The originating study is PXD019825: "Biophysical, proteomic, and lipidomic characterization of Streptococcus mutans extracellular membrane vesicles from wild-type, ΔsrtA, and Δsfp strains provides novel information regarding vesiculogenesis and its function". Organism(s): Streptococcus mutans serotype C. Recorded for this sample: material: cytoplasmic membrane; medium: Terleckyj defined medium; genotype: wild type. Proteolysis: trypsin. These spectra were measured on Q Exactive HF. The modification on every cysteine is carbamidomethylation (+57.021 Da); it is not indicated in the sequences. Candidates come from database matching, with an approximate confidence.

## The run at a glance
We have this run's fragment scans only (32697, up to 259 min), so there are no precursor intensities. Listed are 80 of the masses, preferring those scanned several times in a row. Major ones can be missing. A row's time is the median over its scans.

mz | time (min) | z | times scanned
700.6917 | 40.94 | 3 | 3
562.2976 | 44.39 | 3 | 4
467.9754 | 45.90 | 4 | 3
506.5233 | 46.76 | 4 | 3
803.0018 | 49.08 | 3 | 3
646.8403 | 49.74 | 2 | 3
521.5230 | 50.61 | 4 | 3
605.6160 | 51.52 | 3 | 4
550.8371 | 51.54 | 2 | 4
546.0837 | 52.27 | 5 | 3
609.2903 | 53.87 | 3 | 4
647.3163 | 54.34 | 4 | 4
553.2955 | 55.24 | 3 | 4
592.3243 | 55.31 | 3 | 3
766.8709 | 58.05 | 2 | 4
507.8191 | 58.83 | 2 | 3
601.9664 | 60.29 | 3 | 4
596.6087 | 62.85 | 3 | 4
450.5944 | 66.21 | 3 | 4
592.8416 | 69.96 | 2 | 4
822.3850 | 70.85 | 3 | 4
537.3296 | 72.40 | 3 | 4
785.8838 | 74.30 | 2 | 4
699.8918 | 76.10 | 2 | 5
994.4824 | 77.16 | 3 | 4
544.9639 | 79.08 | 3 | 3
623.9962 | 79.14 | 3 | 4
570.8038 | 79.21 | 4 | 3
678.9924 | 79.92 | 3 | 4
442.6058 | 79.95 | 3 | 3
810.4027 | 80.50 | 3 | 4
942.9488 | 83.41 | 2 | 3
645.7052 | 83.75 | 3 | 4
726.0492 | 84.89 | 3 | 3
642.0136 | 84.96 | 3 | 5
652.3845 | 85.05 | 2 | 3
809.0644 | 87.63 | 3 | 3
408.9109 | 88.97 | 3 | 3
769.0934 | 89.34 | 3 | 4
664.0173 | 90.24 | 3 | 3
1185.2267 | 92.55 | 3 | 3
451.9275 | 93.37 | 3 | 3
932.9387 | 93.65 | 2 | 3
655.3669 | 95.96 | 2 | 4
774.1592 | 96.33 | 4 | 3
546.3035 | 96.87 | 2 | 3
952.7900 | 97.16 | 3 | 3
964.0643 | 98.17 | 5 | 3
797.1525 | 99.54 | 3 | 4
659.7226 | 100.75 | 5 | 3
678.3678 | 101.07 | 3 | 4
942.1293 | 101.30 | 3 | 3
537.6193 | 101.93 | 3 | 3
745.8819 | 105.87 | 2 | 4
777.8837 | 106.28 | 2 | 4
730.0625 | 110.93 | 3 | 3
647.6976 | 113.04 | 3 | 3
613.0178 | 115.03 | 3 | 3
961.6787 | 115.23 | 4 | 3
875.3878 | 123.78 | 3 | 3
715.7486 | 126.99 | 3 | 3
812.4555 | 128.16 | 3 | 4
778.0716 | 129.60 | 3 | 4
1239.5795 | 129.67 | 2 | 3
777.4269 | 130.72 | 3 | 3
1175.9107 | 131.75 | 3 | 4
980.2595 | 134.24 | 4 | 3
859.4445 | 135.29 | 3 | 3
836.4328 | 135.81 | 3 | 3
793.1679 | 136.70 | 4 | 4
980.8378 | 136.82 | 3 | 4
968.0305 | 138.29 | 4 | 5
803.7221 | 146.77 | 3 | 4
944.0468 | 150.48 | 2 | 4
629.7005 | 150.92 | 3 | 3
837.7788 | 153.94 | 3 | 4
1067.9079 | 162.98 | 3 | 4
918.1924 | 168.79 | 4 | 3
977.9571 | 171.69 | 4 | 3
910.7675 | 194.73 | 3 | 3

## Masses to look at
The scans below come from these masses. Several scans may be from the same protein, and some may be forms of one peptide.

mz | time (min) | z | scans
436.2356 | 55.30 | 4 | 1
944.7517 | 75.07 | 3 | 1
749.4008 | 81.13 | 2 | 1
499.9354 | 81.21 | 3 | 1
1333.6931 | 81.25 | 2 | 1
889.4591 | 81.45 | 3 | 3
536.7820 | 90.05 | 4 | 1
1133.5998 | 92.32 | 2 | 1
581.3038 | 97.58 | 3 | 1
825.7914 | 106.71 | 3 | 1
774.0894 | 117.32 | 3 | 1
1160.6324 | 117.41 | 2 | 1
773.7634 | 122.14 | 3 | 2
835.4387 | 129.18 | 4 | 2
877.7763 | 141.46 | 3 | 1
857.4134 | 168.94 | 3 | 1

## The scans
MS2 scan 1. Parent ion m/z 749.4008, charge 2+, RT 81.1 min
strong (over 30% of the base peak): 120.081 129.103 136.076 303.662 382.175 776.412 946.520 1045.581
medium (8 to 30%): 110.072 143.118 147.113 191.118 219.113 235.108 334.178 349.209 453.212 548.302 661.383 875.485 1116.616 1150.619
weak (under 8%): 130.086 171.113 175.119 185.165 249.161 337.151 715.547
Ion assignments: 120.081 (immonium F), 129.103 (y1-H2O), 130.086 (y1-NH3), 136.076 (immonium Y), 143.118 (int AV-CO), 147.113 (y1), 171.113 (int AV), 191.118 (a2), 219.113 (b2), 235.108 (int YA), 334.178 (int YAV), 349.209 (y3), 382.175 (b3), 453.212 (b4), 548.302 (y5), 661.383 (y6), 776.412 (y7), 875.485 (y8), 946.520 (y9), 1045.581 (y10), 1116.616 (y11)
Proposed sequence: AFYAVAVDLAQTTK
Certainty: very strong, 99%

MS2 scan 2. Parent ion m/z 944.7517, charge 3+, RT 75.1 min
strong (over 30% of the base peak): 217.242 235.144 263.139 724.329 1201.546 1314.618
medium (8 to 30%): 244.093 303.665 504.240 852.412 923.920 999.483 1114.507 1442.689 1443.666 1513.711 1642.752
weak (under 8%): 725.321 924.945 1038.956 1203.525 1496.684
Ion assignments: 235.144 (a2), 244.093 (int NE), 263.139 (b2), 504.240 (y4), 724.329 (y6), 852.412 (y7), 923.920 (y16(2+)), 999.483 (y8), 1114.507 (y9), 1201.546 (y10), 1203.525 (y21(2+)), 1314.618 (y11), 1442.689 (y12), 1496.684 (y13-NH3), 1513.711 (y13), 1642.752 (y14)
Proposed sequence: VYYSNENDGFEAQISDFKGYNQDK picked at isotope +1
Certainty: strong, 85%
Also possible: VYYSNEN[+0.9840]DGFEAQISDFKGYNQDK (very weak, 10%)
The extra dalton could be deamidation or an isotope peak.

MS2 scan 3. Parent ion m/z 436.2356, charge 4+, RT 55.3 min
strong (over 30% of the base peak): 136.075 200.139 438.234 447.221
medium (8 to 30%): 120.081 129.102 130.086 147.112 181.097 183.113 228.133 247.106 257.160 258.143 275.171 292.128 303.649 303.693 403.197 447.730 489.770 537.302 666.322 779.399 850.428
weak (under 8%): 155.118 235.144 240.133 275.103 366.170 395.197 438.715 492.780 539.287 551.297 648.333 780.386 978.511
Ion assignments: 129.102 (y1-H2O), 130.086 (y1-NH3), 136.075 (immonium Y), 147.112 (y1), 200.139 (a2), 228.133 (b2), 257.160 (y2-H2O), 258.143 (y2-NH3), 275.171 (y2), 292.128 (int YQ), 438.234 (y3), 438.715 (b8-NH3(2+)), 447.221 (b8(2+)), 537.302 (y4), 539.287 (b10(2+)), 648.333 (y5-NH3)
Proposed sequence: NIDKVAHDLAQVYQK
Certainty: very strong, 99%

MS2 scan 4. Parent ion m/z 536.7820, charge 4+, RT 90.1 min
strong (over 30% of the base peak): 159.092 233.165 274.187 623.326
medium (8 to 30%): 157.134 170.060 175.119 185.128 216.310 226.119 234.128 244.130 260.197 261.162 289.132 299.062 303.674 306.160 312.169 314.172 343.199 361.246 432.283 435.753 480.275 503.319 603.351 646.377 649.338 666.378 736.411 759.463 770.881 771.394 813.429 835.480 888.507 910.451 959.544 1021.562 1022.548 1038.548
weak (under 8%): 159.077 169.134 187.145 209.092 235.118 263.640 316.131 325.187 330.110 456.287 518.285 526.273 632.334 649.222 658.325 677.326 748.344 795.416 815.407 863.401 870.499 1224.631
Ion assignments: 159.092 (immonium W), 175.119 (y1), 233.165 (a2), 235.118 (int PH), 261.162 (b2), 263.640 (y4(2+)), 274.187 (y2), 312.169 (y5(2+)), 526.273 (y4), 623.326 (y5), 736.411 (y6), 835.480 (y7), 863.401 (b7-H2O), 1021.562 (y8)
Proposed sequence: FIWFGETNKWVIPHDVR
Certainty: very strong, 99%

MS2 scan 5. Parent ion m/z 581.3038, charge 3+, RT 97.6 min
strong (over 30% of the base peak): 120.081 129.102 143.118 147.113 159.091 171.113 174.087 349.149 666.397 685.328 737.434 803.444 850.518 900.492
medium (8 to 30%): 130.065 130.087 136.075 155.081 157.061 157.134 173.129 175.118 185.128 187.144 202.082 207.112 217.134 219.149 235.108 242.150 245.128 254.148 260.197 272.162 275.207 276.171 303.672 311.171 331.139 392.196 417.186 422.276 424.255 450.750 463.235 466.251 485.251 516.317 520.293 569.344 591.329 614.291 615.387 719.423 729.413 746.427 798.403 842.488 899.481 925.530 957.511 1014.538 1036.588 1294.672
Ion assignments: 120.081 (immonium F), 129.102 (y1-H2O), 130.087 (y1-NH3), 147.113 (y1), 159.091 (immonium W), 174.087 (a2), 202.082 (b2), 275.207 (y2), 331.139 (b3-H2O), 349.149 (b3), 392.196 (int PFF), 422.276 (y3), 463.235 (int APFF), 485.251 (int NWIA), 520.293 (int PFFK), 569.344 (y4), 666.397 (y5), 737.434 (y6), 798.403 (b14(2+)), 850.518 (y7), 1036.588 (y8)
Proposed sequence: NSFVGSNWIAPFFKK
Certainty: strong, 90%
Looks chimeric with: GIASILATGGPGMVNAALK, 3+, precursor 580.99. Ions: 171.113 (b2), 242.150 (b3), 260.197 (y2), 516.317 (y5), 746.427 (y7), 803.444 (y8), 900.492 (y9), 957.511 (y10), 1014.538 (y11)

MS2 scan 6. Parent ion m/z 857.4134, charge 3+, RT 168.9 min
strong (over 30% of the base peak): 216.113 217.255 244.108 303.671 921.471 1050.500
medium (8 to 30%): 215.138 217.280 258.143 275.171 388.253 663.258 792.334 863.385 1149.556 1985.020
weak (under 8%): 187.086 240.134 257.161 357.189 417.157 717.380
Ion assignments: 215.138 (int IT), 216.113 (a2), 244.108 (b2), 257.161 (y2-H2O), 258.143 (y2-NH3), 275.171 (y2), 357.189 (b3), 388.253 (y3), 417.157 (int TDEA), 717.380 (y6), 921.471 (y8), 1050.500 (y9), 1149.556 (y10)
Proposed sequence: GWITDEAVEFATTVEGFEEAIQK
Certainty: strong, 90%

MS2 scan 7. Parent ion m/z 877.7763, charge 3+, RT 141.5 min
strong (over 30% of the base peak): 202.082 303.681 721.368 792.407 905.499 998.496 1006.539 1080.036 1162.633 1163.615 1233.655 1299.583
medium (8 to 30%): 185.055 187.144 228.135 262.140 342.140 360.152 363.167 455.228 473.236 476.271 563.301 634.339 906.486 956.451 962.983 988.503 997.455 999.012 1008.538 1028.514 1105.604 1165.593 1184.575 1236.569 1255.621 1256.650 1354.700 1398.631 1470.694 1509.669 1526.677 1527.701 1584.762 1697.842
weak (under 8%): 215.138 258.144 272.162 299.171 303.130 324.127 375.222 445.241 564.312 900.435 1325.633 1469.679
Ion assignments: 185.055 (b2-NH3), 187.144 (int TL-CO), 202.082 (b2), 215.138 (int TL), 228.135 (int QV), 258.144 (int GVT), 262.140 (y2), 272.162 (int TGI), 299.171 (int AQV), 303.130 (b3), 342.140 (b4-H2O), 360.152 (b4), 363.167 (int YAQ), 375.222 (y3), 445.241 (a5), 455.228 (b5-H2O), 473.236 (b5), 476.271 (y4), 563.301 (y5), 634.339 (y6), 721.368 (y7), 792.407 (y8), 905.499 (y9), 962.983 (y19(2+)), 998.496 (y20(2+)), 1006.539 (y10), 1080.036 (y21(2+)), 1105.604 (y11), 1162.633 (y12), 1184.575 (b11), 1233.655 (y13), 1299.583 (b12), 1398.631 (b13), 1469.679 (b14), 1470.694 (b14 13C), 1509.669 (b15-NH3), 1584.762 (y16), 1697.842 (y17)
Proposed sequence: SNTGIYAQVIDDVAGVTLASASTLDK plus a sodium ion in place of a proton (+21.982 Da), site not determined
Certainty: strong, 90%

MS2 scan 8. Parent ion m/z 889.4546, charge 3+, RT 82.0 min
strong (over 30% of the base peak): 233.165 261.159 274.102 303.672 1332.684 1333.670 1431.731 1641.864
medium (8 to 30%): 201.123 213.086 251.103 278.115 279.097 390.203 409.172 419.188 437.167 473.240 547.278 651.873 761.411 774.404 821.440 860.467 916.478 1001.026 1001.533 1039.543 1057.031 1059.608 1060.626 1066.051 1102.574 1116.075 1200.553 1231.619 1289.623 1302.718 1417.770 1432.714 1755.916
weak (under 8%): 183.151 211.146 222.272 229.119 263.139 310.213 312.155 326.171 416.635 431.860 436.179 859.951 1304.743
Ion assignments: 201.123 (int TV), 233.165 (a2), 261.159 (b2), 310.213 (int PLV), 390.203 (b3), 419.188 (y3), 436.179 (int GTYN), 473.240 (b4-H2O), 547.278 (y4), 761.411 (y6), 821.440 (y14(2+)), 860.467 (y7), 1001.533 (y17-H2O(2+)), 1102.574 (y9), 1116.075 (b20-NH3(2+)), 1231.619 (y10), 1332.684 (y11), 1431.731 (y12), 1641.864 (y14), 1755.916 (y15)
Proposed sequence: FIETVGTYNPLVTENQVTLKEDR
Certainty: strong, 90%

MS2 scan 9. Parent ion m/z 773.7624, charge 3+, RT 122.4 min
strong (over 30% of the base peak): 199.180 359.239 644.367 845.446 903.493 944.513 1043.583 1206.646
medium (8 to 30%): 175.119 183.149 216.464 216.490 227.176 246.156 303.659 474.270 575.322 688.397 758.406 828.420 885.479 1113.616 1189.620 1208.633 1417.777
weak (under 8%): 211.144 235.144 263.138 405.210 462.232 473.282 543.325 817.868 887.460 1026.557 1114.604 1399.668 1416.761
Ion assignments: 175.119 (y1), 183.149 (int PI-CO), 199.180 (a2), 211.144 (int PI), 227.176 (b2), 235.144 (int YV-CO), 246.156 (y2), 263.138 (int YV), 359.239 (y3), 405.210 (int IAGY), 474.270 (y4), 575.322 (b6), 644.367 (y6), 688.397 (b7), 758.406 (y7), 828.420 (y8-NH3), 845.446 (y8), 885.479 (b9-H2O), 903.493 (b9), 944.513 (y9), 1026.557 (y10-NH3), 1043.583 (y10), 1113.616 (b11), 1189.620 (y11-NH3), 1206.646 (y11), 1416.761 (y13)
Proposed sequence: LIAGYGITNPIYVVSNGIDLAR
Certainty: very strong, 99%

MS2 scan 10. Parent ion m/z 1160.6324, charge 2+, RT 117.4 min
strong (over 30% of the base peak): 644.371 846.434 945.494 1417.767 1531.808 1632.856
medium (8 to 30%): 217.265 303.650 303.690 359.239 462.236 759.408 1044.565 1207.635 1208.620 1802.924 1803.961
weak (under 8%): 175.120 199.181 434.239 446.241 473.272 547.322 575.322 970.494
Against scan 9, this peptide measures about 0.98 Da heavier. The peaks in common include scan 9's b6, y1, y3 and y6. Shifted by that mass: that scan's y7 to 759.408, y8 to 846.434, y9 to 945.494, y10 to 1044.565, y11 to 1207.635.
Ion assignments: 175.120 (y1), 199.181 (a2), 359.239 (y3), 473.272 (int PIYV), 547.322 (a6), 575.322 (b6), 644.371 (y6), 759.408 (y7), 846.434 (y8), 945.494 (y9), 1044.565 (y10), 1207.635 (y11), 1417.767 (y13), 1531.808 (y14), 1632.856 (y15)
Proposed sequence: LIAGYGITNPIYVVSN[+0.9840]GIDLAR
Certainty: very strong, 99%

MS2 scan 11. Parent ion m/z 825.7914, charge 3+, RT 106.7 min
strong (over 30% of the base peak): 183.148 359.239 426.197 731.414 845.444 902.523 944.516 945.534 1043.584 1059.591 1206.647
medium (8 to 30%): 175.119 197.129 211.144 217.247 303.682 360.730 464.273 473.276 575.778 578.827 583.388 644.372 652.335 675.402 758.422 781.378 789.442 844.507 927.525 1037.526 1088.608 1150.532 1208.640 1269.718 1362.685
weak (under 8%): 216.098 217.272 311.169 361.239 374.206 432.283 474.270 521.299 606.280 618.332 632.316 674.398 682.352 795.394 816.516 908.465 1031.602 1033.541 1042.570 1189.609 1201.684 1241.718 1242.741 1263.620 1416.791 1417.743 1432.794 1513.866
Against scan 9, this peptide measures about 156.09 Da heavier. Shared peaks include scan 9's y4, y6, y7, y8, y9, y10, y11 and y13. Moved by the same mass: scan 9's b6 to 731.414 (b7 here), b9 to 1059.591 (b10 here), b11 to 1269.718 (b12 here).
Ion assignments: 175.119 (y1), 183.148 (int PI-CO), 211.144 (int PI), 216.098 (int TN), 359.239 (y3), 374.206 (int PIY), 464.273 (b9-H2O(2+)), 473.276 (b9(2+)), 474.270 (y4), 521.299 (b10-H2O(2+)), 578.827 (b11(2+)), 644.372 (y6), 674.398 (b6), 731.414 (b7), 758.422 (y7), 844.507 (b8), 845.444 (y8), 927.525 (b9-H2O), 944.516 (y9), 945.534 (b9), 1031.602 (a10), 1042.570 (b10-NH3), 1043.584 (y10), 1059.591 (b10), 1189.609 (y11-NH3), 1206.647 (y11), 1269.718 (b12), 1416.791 (y13), 1432.794 (b13), 1513.866 (b14-H2O)
Proposed sequence: RLIAGYGITNPIYVVSNGIDLAR
Certainty: very strong, 99%
Looks chimeric with: SKDHAIEPSANLVPVNDPTLLWINSGVATLK, 4+, precursor 825.70. Ions: 432.283 (y4), 675.402 (y7), 781.378 (b7), 789.442 (y8), 1088.608 (y10)

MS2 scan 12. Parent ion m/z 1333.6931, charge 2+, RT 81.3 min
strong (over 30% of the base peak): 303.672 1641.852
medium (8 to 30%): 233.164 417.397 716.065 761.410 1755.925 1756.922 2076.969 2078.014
The same neutral mass as scan 8, in a different charge state. Shared peaks include scan 8's y6, y14 and y15.
Ion assignments: 233.164 (a2), 761.410 (y6), 1641.852 (y14), 1755.925 (y15), 1756.922 (y15 13C)
Proposed sequence: FIETVGTYNPLVTENQVTLKEDR
Certainty: weak, 60%
Also possible: none of these (weak, 40%)

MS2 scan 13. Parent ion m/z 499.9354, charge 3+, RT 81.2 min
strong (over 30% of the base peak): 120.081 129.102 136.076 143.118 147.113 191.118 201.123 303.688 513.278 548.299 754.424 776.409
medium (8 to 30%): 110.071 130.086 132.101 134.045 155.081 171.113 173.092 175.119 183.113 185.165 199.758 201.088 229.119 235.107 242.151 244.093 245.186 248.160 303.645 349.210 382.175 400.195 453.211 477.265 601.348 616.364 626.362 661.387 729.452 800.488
Same neutral mass as scan 1, in a different charge state and at about the same time. Shared peaks include that scan's b3, b4, y1, y3, y5, y6 and y7.
Ion assignments: 120.081 (immonium F), 129.102 (y1-H2O), 130.086 (y1-NH3), 136.076 (immonium Y), 143.118 (int AV-CO), 147.113 (y1), 171.113 (int AV), 191.118 (a2), 201.123 (int DL-CO), 229.119 (int DL), 235.107 (int YA), 242.151 (int AVA), 248.160 (y2), 349.210 (y3), 382.175 (b3), 453.211 (b4), 477.265 (y4), 548.299 (y5), 661.387 (y6), 776.409 (y7)
Proposed sequence: AFYAVAVDLAQTTK
Certainty: very strong, 98%

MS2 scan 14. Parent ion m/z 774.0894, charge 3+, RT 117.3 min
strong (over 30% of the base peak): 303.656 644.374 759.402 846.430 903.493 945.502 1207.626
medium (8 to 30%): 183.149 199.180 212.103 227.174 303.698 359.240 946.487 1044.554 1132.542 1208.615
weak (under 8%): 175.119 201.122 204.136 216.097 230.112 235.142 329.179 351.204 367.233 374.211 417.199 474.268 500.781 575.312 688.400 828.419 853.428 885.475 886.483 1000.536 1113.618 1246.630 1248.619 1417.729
Same neutral mass as scan 10, at another charge and at about the same time. Recurring here: scan 10's y1, y3, y6, y7, y8, y9, y10 and y11.
Ion assignments: 175.119 (y1), 199.180 (a2), 212.103 (int NP), 216.097 (int TN), 227.174 (b2), 329.179 (int ITN), 359.240 (y3), 474.268 (y4), 575.312 (b6), 644.374 (y6), 688.400 (b7), 759.402 (y7), 828.419 (y8-H2O), 846.430 (y8), 885.475 (b9-H2O), 886.483 (b9-NH3), 903.493 (b9), 945.502 (y9), 1000.536 (b10), 1044.554 (y10), 1113.618 (b11), 1207.626 (y11)
Proposed sequence: LIAGYGITNPIYVVSN[+0.9840]GIDLAR
Certainty: very strong, 99%

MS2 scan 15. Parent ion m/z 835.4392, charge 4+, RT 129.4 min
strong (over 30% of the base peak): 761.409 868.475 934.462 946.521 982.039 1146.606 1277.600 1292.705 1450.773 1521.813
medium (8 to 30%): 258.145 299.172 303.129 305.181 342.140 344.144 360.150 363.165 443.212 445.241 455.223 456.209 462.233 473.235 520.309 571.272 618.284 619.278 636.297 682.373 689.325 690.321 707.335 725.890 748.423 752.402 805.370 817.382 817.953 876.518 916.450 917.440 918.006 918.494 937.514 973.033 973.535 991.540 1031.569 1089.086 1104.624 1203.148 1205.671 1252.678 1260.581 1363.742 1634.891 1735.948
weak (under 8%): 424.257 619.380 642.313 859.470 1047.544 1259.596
Relative to scan 7, the neutral mass is about 707.42 Da heavier. Recurring here: that scan's b3, b4 and b5.
Ion assignments: 258.145 (int KE), 299.172 (int AQV), 303.129 (b3), 305.181 (y3), 342.140 (b4-H2O), 344.144 (int IDD), 360.150 (b4), 363.165 (int YAQ), 443.212 (int VIDD), 445.241 (a5), 455.223 (b5-H2O), 456.209 (b5-NH3), 462.233 (int YAQV), 473.235 (b5), 520.309 (y5), 618.284 (b6-H2O), 619.278 (b6-NH3), 619.380 (y6), 636.297 (b6), 682.373 (y13(2+)), 689.325 (b7-H2O), 707.335 (b7), 725.890 (y14(2+)), 748.423 (y7), 752.402 (y15-H2O(2+)), 761.409 (y15(2+)), 817.382 (b8-H2O), 817.953 (y16(2+)), 859.470 (y17-H2O(2+)), 868.475 (y17(2+)), 876.518 (y8), 916.450 (b9-H2O), 917.440 (b9-NH3), 918.006 (y18(2+)), 934.462 (b9), 937.514 (y19-H2O(2+)), 946.521 (y19(2+)), 973.033 (y20-H2O(2+)), 973.535 (y9-H2O), 982.039 (y20(2+)), 991.540 (y9), 1031.569 (y21(2+)), 1047.544 (b10), 1089.086 (y22(2+)), 1104.624 (y10), 1146.606 (y23(2+)), 1203.148 (y24(2+)), 1205.671 (y11), 1252.678 (y25(2+)), 1259.596 (b12-H2O), 1260.581 (b12-NH3), 1277.600 (b12), 1292.705 (y12), 1363.742 (y13), 1450.773 (y14), 1521.813 (y15), 1634.891 (y16), 1735.948 (y17)
Proposed sequence: SNTGIYAQVIDDVAGVTLASASTLDKEVSKGTK
Certainty: very strong, 99%

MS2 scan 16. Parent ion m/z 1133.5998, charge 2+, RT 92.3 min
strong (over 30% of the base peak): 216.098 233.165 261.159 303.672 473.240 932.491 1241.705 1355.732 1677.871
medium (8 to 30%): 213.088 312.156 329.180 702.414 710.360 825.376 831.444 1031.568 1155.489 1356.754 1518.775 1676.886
Compared with scan 8, this peptide measures about 400.16 Da lighter. Recurring here: scan 8's b2. Moved by the same mass: scan 8's y9 to 702.414 (y6 here), y10 to 831.444 (y7 here), y12 to 1031.568 (y9 here), y14 to 1241.705 (y11 here), y15 to 1355.732 (y12 here).
Ion assignments: 233.165 (a2), 261.159 (b2), 329.180 (int QVT), 473.240 (b4-H2O), 702.414 (y6), 831.444 (y7), 932.491 (y8), 1031.568 (y9), 1241.705 (y11), 1355.732 (y12), 1676.886 (y15)
Proposed sequence: FIETVGTYNPLVTENQVTLK
Certainty: strong, 90%

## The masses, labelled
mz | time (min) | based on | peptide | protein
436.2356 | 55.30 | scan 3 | NIDKVAHDLAQVYQK | Glycosyltransferase (A0AAX1K2N6)
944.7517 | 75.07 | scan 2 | VYYSNENDGFEAQISDFKGYNQDK picked at isotope +1 | DUF4947 domain-containing protein (A0AAX1K200)
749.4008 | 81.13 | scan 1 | AFYAVAVDLAQTTK | DUF4947 domain-containing protein (A0AAX1K200)
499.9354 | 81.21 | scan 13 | AFYAVAVDLAQTTK | DUF4947 domain-containing protein (A0AAX1K200)
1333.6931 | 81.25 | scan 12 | FIETVGTYNPLVTENQVTLKEDR (uncertain) | rpsP, if the peptide is right
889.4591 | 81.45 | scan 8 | FIETVGTYNPLVTENQVTLKEDR | rpsP
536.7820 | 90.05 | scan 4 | FIWFGETNKWVIPHDVR | Glycosyltransferase (A0AAX1K2N6)
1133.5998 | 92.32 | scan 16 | FIETVGTYNPLVTENQVTLK | rpsP
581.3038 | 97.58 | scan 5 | NSFVGSNWIAPFFKK | Glycosyltransferase (A0AAX1K2N6)
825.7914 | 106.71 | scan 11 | RLIAGYGITNPIYVVSNGIDLAR | Glycosyltransferase (A0AAX1K2N6)
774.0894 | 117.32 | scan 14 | LIAGYGITNPIYVVSN[+0.9840]GIDLAR | Glycosyltransferase (A0AAX1K2N6)
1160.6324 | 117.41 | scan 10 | LIAGYGITNPIYVVSN[+0.9840]GIDLAR | Glycosyltransferase (A0AAX1K2N6)
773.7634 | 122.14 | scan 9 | LIAGYGITNPIYVVSNGIDLAR | Glycosyltransferase (A0AAX1K2N6)
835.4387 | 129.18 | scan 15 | SNTGIYAQVIDDVAGVTLASASTLDKEVSKGTK | rplR
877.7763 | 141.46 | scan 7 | SNTGIYAQVIDDVAGVTLASASTLDK, carrying a sodium ion in place of a proton (+21.982 Da) at an undetermined site | rplR
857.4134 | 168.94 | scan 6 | GWITDEAVEFATTVEGFEEAIQK | Glycosyltransferase (A0AAX1K2N6)

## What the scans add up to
- Scans 1, 2 and 13: 2 peptides of DUF4947 domain-containing protein (IGS65_007105, A0AAX1K200). These scans cover residues 95-118 and 164-177 of its 217 residues.
- Scans 3, 4, 5, 6, 9, 10, 11 and 14: 6 peptides of Glycosyltransferase (IGS65_000790, A0AAX1K2N6). These scans cover residues 83-97, 118-140, 191-207, 272-294 and 314-328 of its 332 residues.
- Scans 7 and 15: 2 peptides of Large ribosomal subunit protein uL18 (rplR, Q8DS29). These scans cover residues 36-68 of its 118 residues.
- Scans 8 and 16: 2 peptides of Small ribosomal subunit protein bS16 (rpsP, Q8DUN9). These scans cover residues 33-55 of its 91 residues. Scan 12 may belong here too.